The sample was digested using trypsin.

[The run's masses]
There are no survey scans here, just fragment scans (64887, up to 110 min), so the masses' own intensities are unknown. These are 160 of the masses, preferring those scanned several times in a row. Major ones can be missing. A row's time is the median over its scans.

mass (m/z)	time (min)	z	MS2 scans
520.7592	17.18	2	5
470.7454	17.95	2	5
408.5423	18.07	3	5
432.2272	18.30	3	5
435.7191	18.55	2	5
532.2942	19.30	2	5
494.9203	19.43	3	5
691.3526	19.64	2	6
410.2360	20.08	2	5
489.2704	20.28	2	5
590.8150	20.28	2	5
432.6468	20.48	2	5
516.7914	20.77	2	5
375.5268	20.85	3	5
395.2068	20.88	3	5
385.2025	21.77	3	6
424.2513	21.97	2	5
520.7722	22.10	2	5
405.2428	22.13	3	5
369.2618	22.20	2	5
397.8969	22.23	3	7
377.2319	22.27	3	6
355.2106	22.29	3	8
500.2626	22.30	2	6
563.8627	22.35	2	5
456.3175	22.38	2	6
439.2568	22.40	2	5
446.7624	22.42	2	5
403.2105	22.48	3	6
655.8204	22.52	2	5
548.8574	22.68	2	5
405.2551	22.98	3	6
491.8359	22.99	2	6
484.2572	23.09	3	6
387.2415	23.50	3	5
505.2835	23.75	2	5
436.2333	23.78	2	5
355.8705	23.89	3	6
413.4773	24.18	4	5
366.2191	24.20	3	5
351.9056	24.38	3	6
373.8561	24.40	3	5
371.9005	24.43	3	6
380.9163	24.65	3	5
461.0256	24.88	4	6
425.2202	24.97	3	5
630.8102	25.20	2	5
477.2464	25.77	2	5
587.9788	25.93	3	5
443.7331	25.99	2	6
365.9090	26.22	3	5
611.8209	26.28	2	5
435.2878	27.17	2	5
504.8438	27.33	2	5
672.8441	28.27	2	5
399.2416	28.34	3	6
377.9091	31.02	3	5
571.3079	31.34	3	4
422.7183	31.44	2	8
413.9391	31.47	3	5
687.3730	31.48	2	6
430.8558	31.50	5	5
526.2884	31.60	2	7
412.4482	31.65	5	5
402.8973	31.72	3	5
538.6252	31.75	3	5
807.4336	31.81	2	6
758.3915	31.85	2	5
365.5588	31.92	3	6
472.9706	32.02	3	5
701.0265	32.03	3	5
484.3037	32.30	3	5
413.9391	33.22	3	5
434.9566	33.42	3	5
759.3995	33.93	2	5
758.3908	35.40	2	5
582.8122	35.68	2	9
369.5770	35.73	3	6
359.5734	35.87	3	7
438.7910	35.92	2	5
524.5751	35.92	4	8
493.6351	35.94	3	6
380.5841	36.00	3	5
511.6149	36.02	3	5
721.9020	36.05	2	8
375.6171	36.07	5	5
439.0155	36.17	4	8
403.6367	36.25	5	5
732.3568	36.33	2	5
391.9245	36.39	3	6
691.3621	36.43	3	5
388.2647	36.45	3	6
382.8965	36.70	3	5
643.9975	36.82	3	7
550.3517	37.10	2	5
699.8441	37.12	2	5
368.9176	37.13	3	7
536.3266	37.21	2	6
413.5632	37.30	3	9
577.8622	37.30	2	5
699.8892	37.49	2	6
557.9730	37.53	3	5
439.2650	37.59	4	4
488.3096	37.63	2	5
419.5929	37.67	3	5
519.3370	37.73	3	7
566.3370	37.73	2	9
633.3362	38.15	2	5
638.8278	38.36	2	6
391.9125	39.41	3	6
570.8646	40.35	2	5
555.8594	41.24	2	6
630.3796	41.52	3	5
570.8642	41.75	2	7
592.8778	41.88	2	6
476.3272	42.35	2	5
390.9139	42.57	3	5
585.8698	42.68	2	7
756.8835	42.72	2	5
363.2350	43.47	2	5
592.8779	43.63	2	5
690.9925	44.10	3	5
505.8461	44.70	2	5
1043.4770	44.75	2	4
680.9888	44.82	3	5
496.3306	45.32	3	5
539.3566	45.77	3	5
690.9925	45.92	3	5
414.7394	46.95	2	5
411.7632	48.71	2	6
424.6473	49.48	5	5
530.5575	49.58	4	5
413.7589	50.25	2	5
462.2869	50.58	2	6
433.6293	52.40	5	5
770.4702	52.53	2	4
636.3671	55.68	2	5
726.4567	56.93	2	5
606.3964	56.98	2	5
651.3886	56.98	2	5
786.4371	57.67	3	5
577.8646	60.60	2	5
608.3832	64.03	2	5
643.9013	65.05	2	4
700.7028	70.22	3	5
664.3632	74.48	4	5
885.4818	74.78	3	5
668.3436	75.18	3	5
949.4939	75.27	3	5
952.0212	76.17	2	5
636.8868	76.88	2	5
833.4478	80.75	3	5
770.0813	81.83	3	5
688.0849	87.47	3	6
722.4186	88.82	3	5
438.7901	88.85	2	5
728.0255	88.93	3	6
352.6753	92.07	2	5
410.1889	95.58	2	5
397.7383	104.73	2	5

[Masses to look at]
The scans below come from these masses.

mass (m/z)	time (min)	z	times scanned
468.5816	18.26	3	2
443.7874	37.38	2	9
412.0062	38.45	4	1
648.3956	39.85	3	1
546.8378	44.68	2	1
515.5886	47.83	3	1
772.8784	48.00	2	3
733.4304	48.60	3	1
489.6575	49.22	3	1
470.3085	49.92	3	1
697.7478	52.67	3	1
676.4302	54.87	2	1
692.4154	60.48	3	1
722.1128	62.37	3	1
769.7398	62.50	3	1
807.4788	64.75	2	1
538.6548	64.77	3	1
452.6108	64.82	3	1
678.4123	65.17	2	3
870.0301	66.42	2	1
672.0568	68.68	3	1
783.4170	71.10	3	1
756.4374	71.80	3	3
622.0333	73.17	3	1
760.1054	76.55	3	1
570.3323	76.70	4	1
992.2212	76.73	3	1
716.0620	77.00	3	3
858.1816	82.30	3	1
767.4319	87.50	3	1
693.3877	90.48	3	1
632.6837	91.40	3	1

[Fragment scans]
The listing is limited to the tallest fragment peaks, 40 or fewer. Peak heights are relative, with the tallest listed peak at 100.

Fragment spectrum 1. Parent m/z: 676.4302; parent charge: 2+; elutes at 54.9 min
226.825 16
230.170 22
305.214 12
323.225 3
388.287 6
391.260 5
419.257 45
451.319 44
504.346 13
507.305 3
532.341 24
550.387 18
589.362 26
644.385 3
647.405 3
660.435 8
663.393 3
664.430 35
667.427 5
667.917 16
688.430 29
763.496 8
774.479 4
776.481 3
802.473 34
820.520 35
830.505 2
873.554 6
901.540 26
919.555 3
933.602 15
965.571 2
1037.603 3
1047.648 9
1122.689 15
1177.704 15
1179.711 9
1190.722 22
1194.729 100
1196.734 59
First choice: [TMTpro]-NIGVNVK[TMTpro]
How sure: 99%
Labelled peaks:
- 305.214: intact tag
- 391.260: a1
- 419.257: b1
- 451.319: y1
- 504.346: a2
- 532.341: b2
- 550.387: y2
- 589.362: b3
- 647.405: y3-NH3
- 660.435: a4
- 664.430: y3
- 667.427: p-H2O²⁺
- 667.917: p-NH3²⁺
- 688.430: b4
- 763.496: y4
- 774.479: a5
- 802.473: b5
- 820.520: y5
- 901.540: b6
- 933.602: y6

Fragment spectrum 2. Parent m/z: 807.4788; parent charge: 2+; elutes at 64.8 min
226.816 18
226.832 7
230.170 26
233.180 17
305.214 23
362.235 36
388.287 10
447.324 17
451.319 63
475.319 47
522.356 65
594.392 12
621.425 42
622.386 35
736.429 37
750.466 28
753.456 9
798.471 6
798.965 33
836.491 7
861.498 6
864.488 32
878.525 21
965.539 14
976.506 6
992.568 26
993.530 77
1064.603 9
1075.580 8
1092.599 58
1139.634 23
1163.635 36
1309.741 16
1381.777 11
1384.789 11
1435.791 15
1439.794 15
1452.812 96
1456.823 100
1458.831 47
First choice: [TMTpro]-GLFNQEVAK[TMTpro]
How sure: 99%
Labelled peaks:
- 305.214: intact tag
- 362.235: b1
- 447.324: a2
- 451.319: y1
- 475.319: b2
- 522.356: y2
- 594.392: a3
- 621.425: y3
- 622.386: b3
- 736.429: b4
- 750.466: y4
- 798.471: p-H2O²⁺
- 798.965: p-NH3²⁺
- 836.491: a5
- 861.498: y5-NH3
- 864.488: b5
- 878.525: y5
- 965.539: a6
- 976.506: b6-NH3
- 992.568: y6
- 993.530: b6
- 1064.603: a7
- 1075.580: b7-NH3
- 1092.599: b7
- 1139.634: y7
- 1163.635: b8

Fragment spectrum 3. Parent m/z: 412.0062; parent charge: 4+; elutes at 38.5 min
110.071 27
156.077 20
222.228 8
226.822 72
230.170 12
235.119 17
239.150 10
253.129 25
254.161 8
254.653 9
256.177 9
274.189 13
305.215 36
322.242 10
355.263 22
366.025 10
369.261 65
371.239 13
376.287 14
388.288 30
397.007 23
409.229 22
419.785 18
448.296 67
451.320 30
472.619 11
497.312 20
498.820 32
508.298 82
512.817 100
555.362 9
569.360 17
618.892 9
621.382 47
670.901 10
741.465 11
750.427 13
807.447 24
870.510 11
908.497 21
First choice: [TMTpro]-K[TMTpro]TGELVRPH
How sure: 99%
Labelled peaks:
- 110.071: imm(H)
- 156.077: y1
- 235.119: y2-H2O
- 253.129: y2
- 254.161: internal RP
- 254.653: y4²⁺
- 256.177: internal VR
- 305.215: intact tag
- 369.261: b1²⁺
- 409.229: y3
- 419.785: b2²⁺
- 448.296: b3²⁺
- 497.312: b8³⁺
- 508.298: y4
- 512.817: b4²⁺
- 569.360: b5²⁺
- 618.892: b6²⁺
- 621.382: y5
- 750.427: y6
- 807.447: y7
- 908.497: y8

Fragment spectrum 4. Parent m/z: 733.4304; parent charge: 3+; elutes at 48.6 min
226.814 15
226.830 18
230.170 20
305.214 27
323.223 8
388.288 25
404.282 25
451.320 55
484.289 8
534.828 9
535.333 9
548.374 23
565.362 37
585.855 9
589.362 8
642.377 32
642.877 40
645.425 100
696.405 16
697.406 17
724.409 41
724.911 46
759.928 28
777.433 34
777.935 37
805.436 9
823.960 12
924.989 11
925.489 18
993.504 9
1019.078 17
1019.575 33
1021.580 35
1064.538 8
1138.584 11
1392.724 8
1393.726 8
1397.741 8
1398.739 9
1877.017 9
First choice: [TMTpro]-VGQESMGAGK[TMTpro]PPK[TMTpro]
How sure: 99%
Labelled peaks:
- 305.214: intact tag
- 404.282: b1
- 451.320: y1
- 548.374: y2
- 589.362: b3
- 645.425: y3
- 777.433: b10²⁺
- 777.935: b10²⁺ M+1
- 805.436: b5
- 993.504: b7
- 1064.538: b8

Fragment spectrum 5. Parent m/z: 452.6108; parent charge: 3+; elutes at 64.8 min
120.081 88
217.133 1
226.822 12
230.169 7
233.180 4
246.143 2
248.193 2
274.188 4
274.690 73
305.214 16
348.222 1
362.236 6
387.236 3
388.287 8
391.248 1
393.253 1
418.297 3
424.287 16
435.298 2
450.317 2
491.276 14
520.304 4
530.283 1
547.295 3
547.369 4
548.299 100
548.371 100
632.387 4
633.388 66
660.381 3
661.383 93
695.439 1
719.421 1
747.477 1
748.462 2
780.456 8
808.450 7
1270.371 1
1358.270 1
First choice: [TMTpro]-GEGLFPK[TMTpro]
How sure: 98%
Labelled peaks:
- 120.081: imm(F)
- 274.690: y2²⁺
- 305.214: intact tag
- 348.222: y3²⁺
- 362.236: b1
- 491.276: b2
- 520.304: a3
- 530.283: b3-H2O
- 548.299: b3
- 548.371: y2
- 633.388: a4
- 661.383: b4
- 695.439: y3
- 780.456: a5
- 808.450: b5

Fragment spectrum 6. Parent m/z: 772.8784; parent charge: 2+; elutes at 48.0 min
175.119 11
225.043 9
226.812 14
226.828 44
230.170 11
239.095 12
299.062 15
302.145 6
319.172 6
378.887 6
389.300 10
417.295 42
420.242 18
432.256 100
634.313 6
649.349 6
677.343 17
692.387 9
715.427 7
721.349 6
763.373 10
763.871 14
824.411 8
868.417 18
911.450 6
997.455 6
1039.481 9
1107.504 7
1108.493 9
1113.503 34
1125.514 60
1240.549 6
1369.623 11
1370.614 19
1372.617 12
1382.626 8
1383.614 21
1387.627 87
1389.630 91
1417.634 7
First choice: [TMTpro]-DQEFSSDLGSR
How sure: 99%
Labelled peaks:
- 175.119: y1
- 302.145: y3-NH3
- 319.172: y3
- 420.242: b1
- 432.256: y4
- 634.313: y6
- 649.349: a3
- 677.343: b3
- 721.349: y7
- 763.871: p-H2O²⁺
- 824.411: b4
- 868.417: y8
- 911.450: b5
- 997.455: y9
- 1107.504: y10-H2O
- 1108.493: y10-NH3
- 1113.503: b7
- 1125.514: y10

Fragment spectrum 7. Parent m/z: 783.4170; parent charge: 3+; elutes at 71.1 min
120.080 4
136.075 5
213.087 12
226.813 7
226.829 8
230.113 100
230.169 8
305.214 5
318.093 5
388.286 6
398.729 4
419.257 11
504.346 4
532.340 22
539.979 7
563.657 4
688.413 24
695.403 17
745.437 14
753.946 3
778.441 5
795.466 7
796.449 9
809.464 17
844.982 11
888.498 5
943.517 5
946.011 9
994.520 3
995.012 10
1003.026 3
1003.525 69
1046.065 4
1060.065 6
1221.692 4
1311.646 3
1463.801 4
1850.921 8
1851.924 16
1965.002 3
First choice: [TMTpro]-NLYTFK[TMTpro]NQASN[Deamidated]DLPN
How sure: 99%
Labelled peaks:
- 120.080: imm(F)
- 136.075: imm(Y)
- 213.087: y2-NH3
- 230.113: y2
- 305.214: intact tag
- 318.093: internal SN[Deamidated]D
- 419.257: b1
- 504.346: a2
- 532.340: b2
- 688.413: b6²⁺
- 695.403: b3
- 745.437: b7²⁺
- 778.441: b4-H2O
- 795.466: internal TFK[TMTpro]N
- 796.449: b4
- 809.464: b8²⁺
- 844.982: b9²⁺
- 888.498: b10²⁺
- 943.517: b5
- 946.011: b11²⁺
- 994.520: b12-H2O²⁺
- 995.012: b12-NH3²⁺
- 1003.525: b12²⁺
- 1060.065: b13²⁺

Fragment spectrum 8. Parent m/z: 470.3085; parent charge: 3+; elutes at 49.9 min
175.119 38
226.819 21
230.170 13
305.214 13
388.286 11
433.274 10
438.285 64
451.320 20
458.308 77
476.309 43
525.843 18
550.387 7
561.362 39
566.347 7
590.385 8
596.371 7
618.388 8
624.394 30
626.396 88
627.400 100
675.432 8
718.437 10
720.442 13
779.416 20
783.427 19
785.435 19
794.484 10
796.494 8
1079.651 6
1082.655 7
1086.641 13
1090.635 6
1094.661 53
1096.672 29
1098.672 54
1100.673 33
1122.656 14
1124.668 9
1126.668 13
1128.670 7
First choice: [TMTpro]-K[TMTpro]VDVAIR
How sure: 95%
Labelled peaks:
- 175.119: y1
- 305.214: intact tag
- 458.308: y4
- 476.309: b3²⁺
- 525.843: b4²⁺
- 561.362: b5²⁺

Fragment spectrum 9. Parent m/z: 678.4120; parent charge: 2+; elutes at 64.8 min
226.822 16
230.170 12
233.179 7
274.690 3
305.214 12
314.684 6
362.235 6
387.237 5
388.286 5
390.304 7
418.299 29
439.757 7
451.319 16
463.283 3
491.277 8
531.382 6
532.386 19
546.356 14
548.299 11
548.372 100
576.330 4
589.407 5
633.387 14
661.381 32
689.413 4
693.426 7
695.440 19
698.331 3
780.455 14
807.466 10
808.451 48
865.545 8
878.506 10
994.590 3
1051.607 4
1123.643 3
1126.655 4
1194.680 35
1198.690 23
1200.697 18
Same neutral mass as scan 5, in a different charge state and at about the same time. Shared peaks include scan 5's b1, b2, b3, b4, b5, y2 and y3.
First choice: [TMTpro]-GEGLFPK[TMTpro]
How sure: 99%
Labelled peaks:
- 305.214: intact tag
- 362.235: b1
- 451.319: y1
- 463.283: a2
- 491.277: b2
- 548.299: b3
- 548.372: y2
- 633.387: a4
- 661.381: b4
- 695.440: y3
- 780.455: a5
- 808.451: b5
- 865.545: y5
- 994.590: y6

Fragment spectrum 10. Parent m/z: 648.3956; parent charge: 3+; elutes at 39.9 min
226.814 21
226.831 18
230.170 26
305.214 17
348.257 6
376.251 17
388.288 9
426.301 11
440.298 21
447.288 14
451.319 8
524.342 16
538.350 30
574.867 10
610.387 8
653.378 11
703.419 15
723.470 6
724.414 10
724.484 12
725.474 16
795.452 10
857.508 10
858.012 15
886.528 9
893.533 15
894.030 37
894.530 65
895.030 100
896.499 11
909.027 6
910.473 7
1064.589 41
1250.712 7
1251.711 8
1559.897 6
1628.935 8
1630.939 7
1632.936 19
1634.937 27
First choice: [TMTpro]-AAK[TMTpro]PATAADSK[TMTpro]
How sure: 99%
Labelled peaks:
- 305.214: intact tag
- 348.257: a1
- 376.251: b1
- 440.298: b3²⁺
- 447.288: b2
- 451.319: y1
- 524.342: b5²⁺
- 538.350: y2
- 574.867: b6²⁺
- 610.387: b7²⁺
- 653.378: y3
- 703.419: b9²⁺
- 724.414: y4
- 795.452: y5
- 896.499: y6
- 1064.589: y8

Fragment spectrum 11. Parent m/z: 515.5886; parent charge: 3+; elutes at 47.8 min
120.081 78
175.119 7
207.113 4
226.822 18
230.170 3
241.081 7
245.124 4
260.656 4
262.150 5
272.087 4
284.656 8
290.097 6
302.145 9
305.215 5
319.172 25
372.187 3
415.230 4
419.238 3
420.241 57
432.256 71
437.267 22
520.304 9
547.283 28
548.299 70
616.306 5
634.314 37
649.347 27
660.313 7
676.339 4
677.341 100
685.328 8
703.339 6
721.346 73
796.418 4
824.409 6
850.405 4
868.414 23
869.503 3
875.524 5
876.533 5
Same neutral mass as scan 6, at another charge and at about the same time. Recurring here: that scan's b3, b4, y1, y3, y4, y6, y7 and y8.
First choice: [TMTpro]-DQEFSSDLGSR
How sure: 99%
Labelled peaks:
- 120.081: imm(F)
- 175.119: y1
- 245.124: y2-NH3
- 262.150: y2
- 272.087: internal SSD-H2O
- 290.097: internal SSD
- 302.145: y3-NH3
- 305.215: intact tag
- 319.172: y3
- 415.230: y4-NH3
- 420.241: b1
- 432.256: y4
- 520.304: a2
- 547.283: y5
- 548.299: b2
- 616.306: y6-H2O
- 634.314: y6
- 649.347: a3
- 660.313: b3-NH3
- 677.341: b3
- 703.339: y7-H2O
- 721.346: y7
- 796.418: a4
- 824.409: b4
- 850.405: y8-H2O
- 868.414: y8

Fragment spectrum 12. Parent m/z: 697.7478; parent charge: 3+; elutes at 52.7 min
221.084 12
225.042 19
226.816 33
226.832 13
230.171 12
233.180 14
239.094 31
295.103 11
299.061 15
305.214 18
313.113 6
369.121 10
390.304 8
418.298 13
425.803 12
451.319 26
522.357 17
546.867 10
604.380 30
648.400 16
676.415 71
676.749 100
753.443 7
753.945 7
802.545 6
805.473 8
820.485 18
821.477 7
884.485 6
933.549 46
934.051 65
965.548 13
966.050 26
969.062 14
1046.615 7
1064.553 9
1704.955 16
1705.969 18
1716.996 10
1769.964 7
First choice: [TMTpro]-IK[TMTpro]IEDSM[Oxidation]QAK[TMTpro]
How sure: 99%
Labelled peaks:
- 305.214: intact tag
- 390.304: a1
- 418.298: b1
- 425.803: b2²⁺
- 451.319: y1
- 522.357: y2
- 546.867: b4²⁺
- 604.380: b5²⁺
- 676.415: p-CH4SO³⁺
- 676.749: p-CH4SO³⁺ M+1
- 820.485: y5-CH4SO
- 884.485: y5
- 1064.553: y7-CH4SO

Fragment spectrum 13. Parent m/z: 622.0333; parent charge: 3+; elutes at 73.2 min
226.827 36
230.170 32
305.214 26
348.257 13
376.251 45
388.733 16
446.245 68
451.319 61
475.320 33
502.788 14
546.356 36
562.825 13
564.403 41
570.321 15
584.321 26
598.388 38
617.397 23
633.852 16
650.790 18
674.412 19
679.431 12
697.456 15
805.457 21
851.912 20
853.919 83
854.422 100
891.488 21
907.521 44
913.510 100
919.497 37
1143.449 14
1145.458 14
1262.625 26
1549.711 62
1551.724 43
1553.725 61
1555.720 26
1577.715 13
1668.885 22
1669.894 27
First choice: [TMTpro]-RISDDLYVFK[TMTpro]
How sure: 99%
Labelled peaks:
- 305.214: intact tag
- 388.733: b4²⁺
- 446.245: b5²⁺
- 451.319: y1
- 502.788: b6²⁺
- 584.321: b7²⁺
- 598.388: y2
- 633.852: b8²⁺
- 697.456: y3
- 891.488: b5

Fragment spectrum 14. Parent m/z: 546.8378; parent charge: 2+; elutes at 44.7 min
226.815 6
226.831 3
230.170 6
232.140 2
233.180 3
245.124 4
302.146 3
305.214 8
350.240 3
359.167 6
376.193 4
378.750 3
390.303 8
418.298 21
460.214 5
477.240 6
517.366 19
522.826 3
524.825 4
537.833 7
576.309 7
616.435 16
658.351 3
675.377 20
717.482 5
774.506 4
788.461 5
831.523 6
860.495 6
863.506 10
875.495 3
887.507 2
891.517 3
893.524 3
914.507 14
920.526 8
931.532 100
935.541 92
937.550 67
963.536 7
First choice: [TMTpro]-IVVTGGSR
How sure: 99%
Labelled peaks:
- 245.124: y2-NH3
- 302.146: y3-NH3
- 305.214: intact tag
- 359.167: y4-NH3
- 376.193: y4
- 390.303: a1
- 418.298: b1
- 460.214: y5-NH3
- 477.240: y5
- 517.366: b2
- 537.833: p-H2O²⁺
- 576.309: y6
- 616.435: b3
- 658.351: y7-NH3
- 675.377: y7
- 717.482: b4
- 774.506: b5
- 831.523: b6

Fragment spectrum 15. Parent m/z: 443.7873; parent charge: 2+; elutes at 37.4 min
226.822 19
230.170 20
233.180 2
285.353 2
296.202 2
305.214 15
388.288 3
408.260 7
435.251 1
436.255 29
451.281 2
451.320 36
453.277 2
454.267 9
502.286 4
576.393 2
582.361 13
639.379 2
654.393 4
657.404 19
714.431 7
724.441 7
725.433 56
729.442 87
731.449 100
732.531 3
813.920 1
First choice: not identified

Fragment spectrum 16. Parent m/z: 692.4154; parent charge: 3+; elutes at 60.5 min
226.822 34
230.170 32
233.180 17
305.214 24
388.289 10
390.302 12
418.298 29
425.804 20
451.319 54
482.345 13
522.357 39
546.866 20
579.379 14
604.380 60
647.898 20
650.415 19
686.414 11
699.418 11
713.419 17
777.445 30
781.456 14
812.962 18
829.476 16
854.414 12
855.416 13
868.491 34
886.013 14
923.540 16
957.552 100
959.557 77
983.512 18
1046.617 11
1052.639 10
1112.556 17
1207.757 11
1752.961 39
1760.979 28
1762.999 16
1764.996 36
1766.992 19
Against scan 12, this peptide measures about 16.00 Da lighter. Shared peaks include that scan's b1, b2²⁺, b4²⁺, b5²⁺, y1 and y2. Shifted by that mass: scan 12's y5 to 868.491.
First choice: [TMTpro]-IK[TMTpro]IEDSMQAK[TMTpro]
How sure: 99%
Labelled peaks:
- 305.214: intact tag
- 390.302: a1
- 418.298: b1
- 425.804: b2²⁺
- 451.319: y1
- 482.345: b3²⁺
- 522.357: y2
- 546.866: b4²⁺
- 604.380: b5²⁺
- 647.898: b6²⁺
- 650.415: y3
- 686.414: p-H2O³⁺
- 713.419: b7²⁺
- 777.445: b8²⁺
- 781.456: y4
- 812.962: b9²⁺
- 829.476: y9²⁺
- 868.491: y5
- 983.512: y6
- 1112.556: y7
- 1207.757: b5

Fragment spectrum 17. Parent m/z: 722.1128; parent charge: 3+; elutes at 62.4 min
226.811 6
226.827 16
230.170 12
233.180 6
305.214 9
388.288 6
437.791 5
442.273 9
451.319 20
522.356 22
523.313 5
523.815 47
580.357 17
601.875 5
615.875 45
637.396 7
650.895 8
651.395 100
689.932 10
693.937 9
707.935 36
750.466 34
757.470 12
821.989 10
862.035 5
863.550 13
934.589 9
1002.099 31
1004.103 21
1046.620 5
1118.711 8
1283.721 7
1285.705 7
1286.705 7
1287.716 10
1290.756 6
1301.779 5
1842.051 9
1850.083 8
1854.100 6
First choice: [TMTpro]-HK[TMTpro]GDLAAIVEAK[TMTpro]
How sure: 99%
Labelled peaks:
- 305.214: intact tag
- 437.791: b2²⁺
- 442.273: b1
- 451.319: y1
- 522.356: y2
- 523.815: b4²⁺
- 580.357: b5²⁺
- 615.875: b6²⁺
- 651.395: y3
- 707.935: b8²⁺
- 750.466: y4
- 757.470: b9²⁺
- 821.989: b10²⁺
- 862.035: y11²⁺
- 863.550: y5
- 934.589: y6
- 1046.620: b4
- 1118.711: y8
- 1290.756: y10
- 1301.779: b7

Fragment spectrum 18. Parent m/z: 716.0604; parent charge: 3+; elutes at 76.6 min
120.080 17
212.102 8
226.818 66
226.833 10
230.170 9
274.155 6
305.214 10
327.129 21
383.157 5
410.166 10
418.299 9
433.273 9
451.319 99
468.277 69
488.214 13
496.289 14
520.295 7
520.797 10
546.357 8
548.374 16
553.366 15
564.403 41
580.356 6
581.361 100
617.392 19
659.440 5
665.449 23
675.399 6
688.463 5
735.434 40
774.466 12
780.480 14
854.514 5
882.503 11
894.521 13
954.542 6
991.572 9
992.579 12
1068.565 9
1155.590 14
First choice: [TMTpro]-YIPGFADSPNDTIK[TMTpro]
How sure: 99%
Labelled peaks:
- 120.080: imm(F)
- 212.102: internal PN
- 305.214: intact tag
- 327.129: internal PND
- 451.319: y1
- 468.277: b1
- 488.214: internal PGFAD
- 496.289: y6²⁺
- 553.366: a2
- 564.403: y2
- 581.361: b2
- 665.449: y3
- 735.434: b4
- 780.480: y4
- 854.514: a5
- 882.503: b5
- 894.521: y5
- 991.572: y6
- 1068.565: b7
- 1155.590: b8

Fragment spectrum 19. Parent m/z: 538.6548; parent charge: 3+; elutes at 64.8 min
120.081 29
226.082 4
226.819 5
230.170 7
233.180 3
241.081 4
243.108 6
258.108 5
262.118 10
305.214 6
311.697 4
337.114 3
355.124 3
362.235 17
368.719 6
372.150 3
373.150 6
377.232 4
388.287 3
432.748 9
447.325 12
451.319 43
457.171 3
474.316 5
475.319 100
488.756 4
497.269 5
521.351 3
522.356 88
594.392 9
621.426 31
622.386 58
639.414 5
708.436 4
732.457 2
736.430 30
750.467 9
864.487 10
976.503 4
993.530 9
The same neutral mass as scan 2, at another charge and at about the same time. Recurring here: that scan's b3, b4, b5, b6, y1, y2, y3 and y4.
First choice: [TMTpro]-GLFNQEVAK[TMTpro]
How sure: 99%
Labelled peaks:
- 120.081: imm(F)
- 243.108: internal NQ
- 258.108: internal QE
- 262.118: internal FN
- 305.214: intact tag
- 362.235: b1
- 372.150: internal NQE
- 447.325: a2
- 451.319: y1
- 475.319: b2
- 522.356: y2
- 594.392: a3
- 621.426: y3
- 622.386: b3
- 708.436: a4
- 732.457: y4-H2O
- 736.430: b4
- 750.467: y4
- 864.487: b5
- 976.503: b6-NH3
- 993.530: b6

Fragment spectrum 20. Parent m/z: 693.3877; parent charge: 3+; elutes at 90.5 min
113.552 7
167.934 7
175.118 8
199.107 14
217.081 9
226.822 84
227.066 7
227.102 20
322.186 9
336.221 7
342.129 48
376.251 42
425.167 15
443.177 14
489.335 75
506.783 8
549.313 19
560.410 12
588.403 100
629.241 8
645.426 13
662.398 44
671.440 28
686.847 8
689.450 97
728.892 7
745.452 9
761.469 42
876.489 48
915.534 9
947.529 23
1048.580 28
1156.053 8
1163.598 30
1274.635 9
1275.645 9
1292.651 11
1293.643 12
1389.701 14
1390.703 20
First choice: [TMTpro]-ALVTPEDTADVLNIFR
How sure: 99%
Labelled peaks:
- 175.118: y1
- 199.107: internal TP
- 217.081: internal DT
- 227.102: internal PE
- 322.186: y2
- 342.129: internal PED
- 376.251: b1
- 443.177: internal TPED
- 489.335: b2
- 549.313: y4
- 560.410: a3
- 588.403: b3
- 629.241: internal PEDTAD
- 662.398: y5
- 671.440: b4-H2O
- 689.450: b4
- 761.469: y6
- 876.489: y7
- 947.529: y8
- 1048.580: y9
- 1163.598: y10
- 1274.635: y11-H2O
- 1275.645: y11-H2O M+1
- 1292.651: y11
- 1389.701: y12
- 1390.703: y12 M+1

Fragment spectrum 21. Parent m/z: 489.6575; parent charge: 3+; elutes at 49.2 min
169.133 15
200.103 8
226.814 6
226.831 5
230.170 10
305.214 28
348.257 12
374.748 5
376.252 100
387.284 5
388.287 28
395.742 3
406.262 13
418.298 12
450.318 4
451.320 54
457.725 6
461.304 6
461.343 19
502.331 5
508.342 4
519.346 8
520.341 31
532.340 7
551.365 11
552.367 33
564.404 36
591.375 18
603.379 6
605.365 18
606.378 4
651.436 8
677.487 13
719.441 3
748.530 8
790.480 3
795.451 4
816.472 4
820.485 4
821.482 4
First choice: SK[TMTpro]AQALLK[TMTpro]
How sure: 99%
Labelled peaks:
- 305.214: intact tag
- 395.742: b5²⁺
- 451.320: y1
- 502.331: b2-H2O
- 520.341: b2
- 564.404: y2
- 591.375: b3
- 677.487: y3
- 719.441: b4
- 748.530: y4
- 790.480: b5

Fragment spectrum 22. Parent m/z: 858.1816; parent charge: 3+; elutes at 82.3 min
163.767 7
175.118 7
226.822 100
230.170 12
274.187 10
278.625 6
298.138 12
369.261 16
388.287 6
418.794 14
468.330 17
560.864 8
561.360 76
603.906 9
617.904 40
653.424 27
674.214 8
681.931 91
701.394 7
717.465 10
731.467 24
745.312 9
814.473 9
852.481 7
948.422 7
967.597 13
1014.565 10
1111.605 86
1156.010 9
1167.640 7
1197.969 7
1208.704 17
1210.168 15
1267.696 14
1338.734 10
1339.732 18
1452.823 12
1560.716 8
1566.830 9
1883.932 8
First choice: [TMTpro]-K[TMTpro]VVADIAGVPAQ[Deamidated]INIAEVR
How sure: 95%
Labelled peaks:
- 175.118: y1
- 274.187: y2
- 298.138: internal PAQ[Deamidated]
- 369.261: b1²⁺
- 418.794: b2²⁺
- 468.330: b3²⁺
- 561.360: b5²⁺
- 617.904: b6²⁺
- 653.424: b7²⁺
- 681.931: b8²⁺
- 701.394: y6
- 731.467: b9²⁺
- 814.473: y7
- 1014.565: y9
- 1111.605: y10
- 1267.696: y12
- 1338.734: y13
- 1566.830: y15

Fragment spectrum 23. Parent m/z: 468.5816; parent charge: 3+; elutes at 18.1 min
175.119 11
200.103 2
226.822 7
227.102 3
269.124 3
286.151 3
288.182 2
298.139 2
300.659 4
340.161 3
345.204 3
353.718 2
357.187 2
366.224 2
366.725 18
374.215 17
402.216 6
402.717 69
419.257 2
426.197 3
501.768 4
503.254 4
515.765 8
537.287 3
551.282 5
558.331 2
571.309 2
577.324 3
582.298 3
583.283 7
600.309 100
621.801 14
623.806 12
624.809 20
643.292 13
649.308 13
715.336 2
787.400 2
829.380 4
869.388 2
First choice: [TMTpro]-GGRNDPEAQR
How sure: 99%
Labelled peaks:
- 175.119: y1
- 200.103: internal AQ
- 227.102: internal PE
- 286.151: y2-NH3
- 288.182: b3²⁺
- 298.139: internal PEA
- 300.659: y5²⁺
- 345.204: b4²⁺
- 357.187: y3-NH3
- 374.215: y3
- 402.717: b5²⁺
- 419.257: b2
- 426.197: internal PEAQ
- 503.254: y4
- 515.765: b7²⁺
- 551.282: b8²⁺
- 558.331: b3-NH3
- 582.298: y5-H2O
- 583.283: y5-NH3
- 600.309: y5
- 715.336: y6
- 787.400: b5-NH3
- 829.380: y7

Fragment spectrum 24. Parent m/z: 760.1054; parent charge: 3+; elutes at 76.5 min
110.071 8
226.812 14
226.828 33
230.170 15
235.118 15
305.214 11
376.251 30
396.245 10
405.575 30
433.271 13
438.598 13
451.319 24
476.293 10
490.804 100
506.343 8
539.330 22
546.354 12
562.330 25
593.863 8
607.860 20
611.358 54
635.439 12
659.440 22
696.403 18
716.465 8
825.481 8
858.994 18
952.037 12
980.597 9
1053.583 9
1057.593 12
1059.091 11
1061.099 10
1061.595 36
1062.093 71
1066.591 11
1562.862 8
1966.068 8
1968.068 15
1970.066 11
First choice: [TMTpro]-AWPALVDERDSVAIK[TMTpro]
How sure: 90%
Labelled peaks:
- 305.214: intact tag
- 376.251: b1
- 451.319: y1
- 562.330: b2
- 611.358: y8²⁺
- 635.439: y3
- 858.994: y13²⁺
- 952.037: y14²⁺
- 1057.593: b7

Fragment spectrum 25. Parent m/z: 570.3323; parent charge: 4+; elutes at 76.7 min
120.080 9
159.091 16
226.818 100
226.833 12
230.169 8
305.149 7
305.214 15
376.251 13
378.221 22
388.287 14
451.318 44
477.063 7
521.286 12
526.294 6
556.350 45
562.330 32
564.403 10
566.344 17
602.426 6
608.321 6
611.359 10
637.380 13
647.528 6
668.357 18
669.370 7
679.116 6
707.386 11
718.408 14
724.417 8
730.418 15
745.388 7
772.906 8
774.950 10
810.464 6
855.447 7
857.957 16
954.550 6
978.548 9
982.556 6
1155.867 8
The same neutral mass as scan 24, at another charge and at about the same time. Shared peaks include that scan's b1, b2, y1 and y8²⁺.
First choice: [TMTpro]-AWPALVDERDSVAIK[TMTpro]
How sure: 99%
Labelled peaks:
- 159.091: imm(W)
- 305.214: intact tag
- 376.251: b1
- 451.318: y1
- 562.330: b2
- 564.403: y2
- 611.359: y8²⁺
- 718.408: y10²⁺
- 730.418: b4
- 772.906: b11²⁺
- 774.950: y11²⁺
- 810.464: y12²⁺
- 857.957: b13²⁺

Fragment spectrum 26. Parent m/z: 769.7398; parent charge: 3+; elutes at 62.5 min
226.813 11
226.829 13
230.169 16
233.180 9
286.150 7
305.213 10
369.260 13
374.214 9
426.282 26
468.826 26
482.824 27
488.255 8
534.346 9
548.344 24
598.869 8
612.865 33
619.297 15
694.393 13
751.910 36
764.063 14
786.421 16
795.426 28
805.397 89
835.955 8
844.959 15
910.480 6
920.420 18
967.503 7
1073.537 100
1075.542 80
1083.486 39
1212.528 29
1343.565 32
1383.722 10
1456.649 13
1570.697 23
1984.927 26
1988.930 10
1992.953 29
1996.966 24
First choice: [TMTpro]-K[TMTpro]NLMEYDSVMNAQR
How sure: 99%
Labelled peaks:
- 286.150: y2-NH3
- 305.213: intact tag
- 369.260: b1²⁺
- 374.214: y3
- 426.282: b2²⁺
- 482.824: b3²⁺
- 488.255: y4
- 548.344: b4²⁺
- 612.865: b5²⁺
- 619.297: y5
- 694.393: b6²⁺
- 751.910: b7²⁺
- 764.063: p-NH3³⁺
- 786.421: b8-H2O²⁺
- 795.426: b8²⁺
- 805.397: y7
- 835.955: b9-H2O²⁺
- 844.959: b9²⁺
- 910.480: b10²⁺
- 920.420: y8
- 967.503: b11²⁺
- 1083.486: y9
- 1212.528: y10
- 1343.565: y11
- 1456.649: y12
- 1570.697: y13

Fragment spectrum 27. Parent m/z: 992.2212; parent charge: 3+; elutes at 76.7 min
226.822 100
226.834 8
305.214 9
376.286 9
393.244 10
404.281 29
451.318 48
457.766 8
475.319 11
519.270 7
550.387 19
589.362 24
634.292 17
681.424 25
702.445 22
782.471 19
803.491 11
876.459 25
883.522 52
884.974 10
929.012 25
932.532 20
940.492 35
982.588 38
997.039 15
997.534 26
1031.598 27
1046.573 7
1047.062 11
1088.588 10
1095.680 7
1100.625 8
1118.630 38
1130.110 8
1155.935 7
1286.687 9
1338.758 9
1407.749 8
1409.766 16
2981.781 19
First choice: [TMTpro]-VANLTEVSPGINHDQIVTTMVK[TMTpro]
How sure: 99%
Labelled peaks:
- 305.214: intact tag
- 376.286: a1
- 404.281: b1
- 451.318: y1
- 475.319: b2
- 519.270: internal PGINH
- 550.387: y2
- 589.362: b3
- 634.292: internal PGINHD
- 681.424: y3
- 702.445: b4
- 782.471: y4
- 803.491: b5
- 876.459: b14²⁺
- 883.522: y5
- 929.012: y14²⁺
- 932.532: b6
- 940.492: b15²⁺
- 982.588: y6
- 997.039: b16²⁺
- 997.534: b16²⁺ M+1
- 1031.598: b7
- 1046.573: b17²⁺
- 1088.588: b18-NH3²⁺
- 1095.680: y7
- 1100.625: b8-H2O
- 1118.630: b8
- 1338.758: y9

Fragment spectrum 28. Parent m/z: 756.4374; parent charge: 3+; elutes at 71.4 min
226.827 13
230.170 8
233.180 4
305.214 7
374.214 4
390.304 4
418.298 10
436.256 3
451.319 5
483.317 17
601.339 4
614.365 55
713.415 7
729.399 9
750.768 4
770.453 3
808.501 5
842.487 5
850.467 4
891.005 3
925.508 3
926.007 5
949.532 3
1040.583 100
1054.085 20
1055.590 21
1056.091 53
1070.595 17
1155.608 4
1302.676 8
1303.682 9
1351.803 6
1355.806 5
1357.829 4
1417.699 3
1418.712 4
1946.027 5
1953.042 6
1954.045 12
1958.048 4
First choice: [TMTpro]-LK[TMTpro]DFDPTIQNIAQR
How sure: 99%
Labelled peaks:
- 305.214: intact tag
- 374.214: y3
- 390.304: a1
- 418.298: b1
- 483.317: b3²⁺
- 601.339: y5
- 614.365: b5²⁺
- 713.415: b7²⁺
- 729.399: y6
- 750.768: p-NH3³⁺
- 842.487: y7
- 891.005: b10²⁺
- 925.508: y13²⁺
- 926.007: y13²⁺ M+1
- 1040.583: y9
- 1155.608: y10
- 1302.676: y11
- 1303.682: y11 M+1
- 1417.699: y12
- 1418.712: y12 M+1

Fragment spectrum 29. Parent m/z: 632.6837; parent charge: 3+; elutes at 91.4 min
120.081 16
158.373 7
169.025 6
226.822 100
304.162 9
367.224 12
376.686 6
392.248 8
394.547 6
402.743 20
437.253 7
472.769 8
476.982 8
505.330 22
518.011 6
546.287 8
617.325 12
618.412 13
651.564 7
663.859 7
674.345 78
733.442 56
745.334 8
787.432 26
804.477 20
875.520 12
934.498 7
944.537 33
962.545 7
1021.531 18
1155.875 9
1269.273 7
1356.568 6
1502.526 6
First choice: [TMTpro]-SLLDAASFIGAIEER
How sure: 99%
Labelled peaks:
- 120.081: imm(F)
- 304.162: y2
- 392.248: b1
- 505.330: b2
- 546.287: y4
- 617.325: y5
- 618.412: b3
- 674.345: y6
- 733.442: b4
- 787.432: y7
- 804.477: b5
- 875.520: b6
- 934.498: y8
- 944.537: b7-H2O
- 962.545: b7
- 1021.531: y9

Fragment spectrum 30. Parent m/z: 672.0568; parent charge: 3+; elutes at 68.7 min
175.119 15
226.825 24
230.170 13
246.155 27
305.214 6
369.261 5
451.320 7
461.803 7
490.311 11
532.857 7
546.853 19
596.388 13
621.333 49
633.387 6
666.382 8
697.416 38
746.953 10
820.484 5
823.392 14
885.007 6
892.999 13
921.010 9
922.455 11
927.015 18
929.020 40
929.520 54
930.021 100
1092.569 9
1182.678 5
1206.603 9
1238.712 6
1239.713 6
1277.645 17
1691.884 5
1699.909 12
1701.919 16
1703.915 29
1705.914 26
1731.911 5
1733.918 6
First choice: [TMTpro]-K[TMTpro]ANGLVSDVFEAR
How sure: 99%
Labelled peaks:
- 175.119: y1
- 246.155: y2
- 305.214: intact tag
- 369.261: b1²⁺
- 461.803: b3²⁺
- 490.311: b4²⁺
- 546.853: b5²⁺
- 596.388: b6²⁺
- 621.333: y5
- 666.382: p-NH3³⁺
- 697.416: b8²⁺
- 746.953: b9²⁺
- 820.484: b10²⁺
- 823.392: y7
- 885.007: b11²⁺
- 922.455: y8
- 1092.569: y10
- 1206.603: y11
- 1277.645: y12

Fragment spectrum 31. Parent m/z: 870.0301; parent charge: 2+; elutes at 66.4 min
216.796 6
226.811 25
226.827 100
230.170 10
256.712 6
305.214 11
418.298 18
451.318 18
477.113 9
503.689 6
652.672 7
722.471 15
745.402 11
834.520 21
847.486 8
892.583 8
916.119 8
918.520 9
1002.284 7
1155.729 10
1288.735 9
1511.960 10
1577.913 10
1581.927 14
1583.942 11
First choice: [TMTpro]-LETAQAVSLAK[TMTpro]
How sure: 99%
Labelled peaks:
- 305.214: intact tag
- 418.298: b1
- 451.318: y1
- 722.471: y4
- 847.486: b5
- 892.583: y6
- 918.520: b6
- 1288.735: b10

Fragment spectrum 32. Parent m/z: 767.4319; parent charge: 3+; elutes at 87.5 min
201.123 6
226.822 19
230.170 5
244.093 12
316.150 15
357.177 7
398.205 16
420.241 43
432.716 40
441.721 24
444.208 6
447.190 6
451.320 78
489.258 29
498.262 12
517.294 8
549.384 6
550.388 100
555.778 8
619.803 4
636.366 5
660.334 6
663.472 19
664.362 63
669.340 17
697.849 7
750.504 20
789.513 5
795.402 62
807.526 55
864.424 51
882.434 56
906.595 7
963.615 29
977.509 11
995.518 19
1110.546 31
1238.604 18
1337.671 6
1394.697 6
First choice: [TMTpro]-DPFMSIDQVGVGSLVK[TMTpro]
How sure: 99%
Labelled peaks:
- 201.123: internal SI
- 244.093: internal DQ
- 316.150: internal SID
- 357.177: internal IDQ
- 420.241: b1
- 444.208: internal SIDQ
- 447.190: internal MSID
- 451.320: y1
- 517.294: b2
- 550.388: y2
- 636.366: a3
- 663.472: y3
- 664.362: b3
- 750.504: y4
- 789.513: y5-H2O
- 795.402: b4
- 807.526: y5
- 864.424: b5-H2O
- 882.434: b5
- 906.595: y6
- 963.615: y7
- 977.509: b6-H2O
- 995.518: b6
- 1110.546: b7
- 1238.604: b8
- 1337.671: b9
- 1394.697: b10

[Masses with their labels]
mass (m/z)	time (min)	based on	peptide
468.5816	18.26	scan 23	[TMTpro]-GGRNDPEAQR
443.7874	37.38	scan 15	unknown
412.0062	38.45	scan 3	[TMTpro]-K[TMTpro]TGELVRPH
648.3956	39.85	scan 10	[TMTpro]-AAK[TMTpro]PATAADSK[TMTpro]
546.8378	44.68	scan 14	[TMTpro]-IVVTGGSR
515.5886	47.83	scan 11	[TMTpro]-DQEFSSDLGSR
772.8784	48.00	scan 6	[TMTpro]-DQEFSSDLGSR
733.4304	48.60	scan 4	[TMTpro]-VGQESMGAGK[TMTpro]PPK[TMTpro]
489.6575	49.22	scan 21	SK[TMTpro]AQALLK[TMTpro]
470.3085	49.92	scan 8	[TMTpro]-K[TMTpro]VDVAIR
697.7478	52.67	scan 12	[TMTpro]-IK[TMTpro]IEDSM[Oxidation]QAK[TMTpro]
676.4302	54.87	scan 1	[TMTpro]-NIGVNVK[TMTpro]
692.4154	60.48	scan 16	[TMTpro]-IK[TMTpro]IEDSMQAK[TMTpro]
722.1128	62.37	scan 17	[TMTpro]-HK[TMTpro]GDLAAIVEAK[TMTpro]
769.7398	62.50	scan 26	[TMTpro]-K[TMTpro]NLMEYDSVMNAQR
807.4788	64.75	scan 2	[TMTpro]-GLFNQEVAK[TMTpro]
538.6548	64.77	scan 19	[TMTpro]-GLFNQEVAK[TMTpro]
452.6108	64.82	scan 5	[TMTpro]-GEGLFPK[TMTpro]
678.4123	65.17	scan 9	[TMTpro]-GEGLFPK[TMTpro]
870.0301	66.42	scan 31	[TMTpro]-LETAQAVSLAK[TMTpro]
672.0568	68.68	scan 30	[TMTpro]-K[TMTpro]ANGLVSDVFEAR
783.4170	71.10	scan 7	[TMTpro]-NLYTFK[TMTpro]NQASN[Deamidated]DLPN
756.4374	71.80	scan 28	[TMTpro]-LK[TMTpro]DFDPTIQNIAQR
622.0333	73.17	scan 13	[TMTpro]-RISDDLYVFK[TMTpro]
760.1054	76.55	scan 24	[TMTpro]-AWPALVDERDSVAIK[TMTpro]
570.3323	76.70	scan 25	[TMTpro]-AWPALVDERDSVAIK[TMTpro]
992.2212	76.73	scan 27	[TMTpro]-VANLTEVSPGINHDQIVTTMVK[TMTpro]
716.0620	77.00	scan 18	[TMTpro]-YIPGFADSPNDTIK[TMTpro]
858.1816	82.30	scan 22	[TMTpro]-K[TMTpro]VVADIAGVPAQ[Deamidated]INIAEVR
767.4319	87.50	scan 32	[TMTpro]-DPFMSIDQVGVGSLVK[TMTpro]
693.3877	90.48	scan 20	[TMTpro]-ALVTPEDTADVLNIFR
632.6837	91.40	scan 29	[TMTpro]-SLLDAASFIGAIEER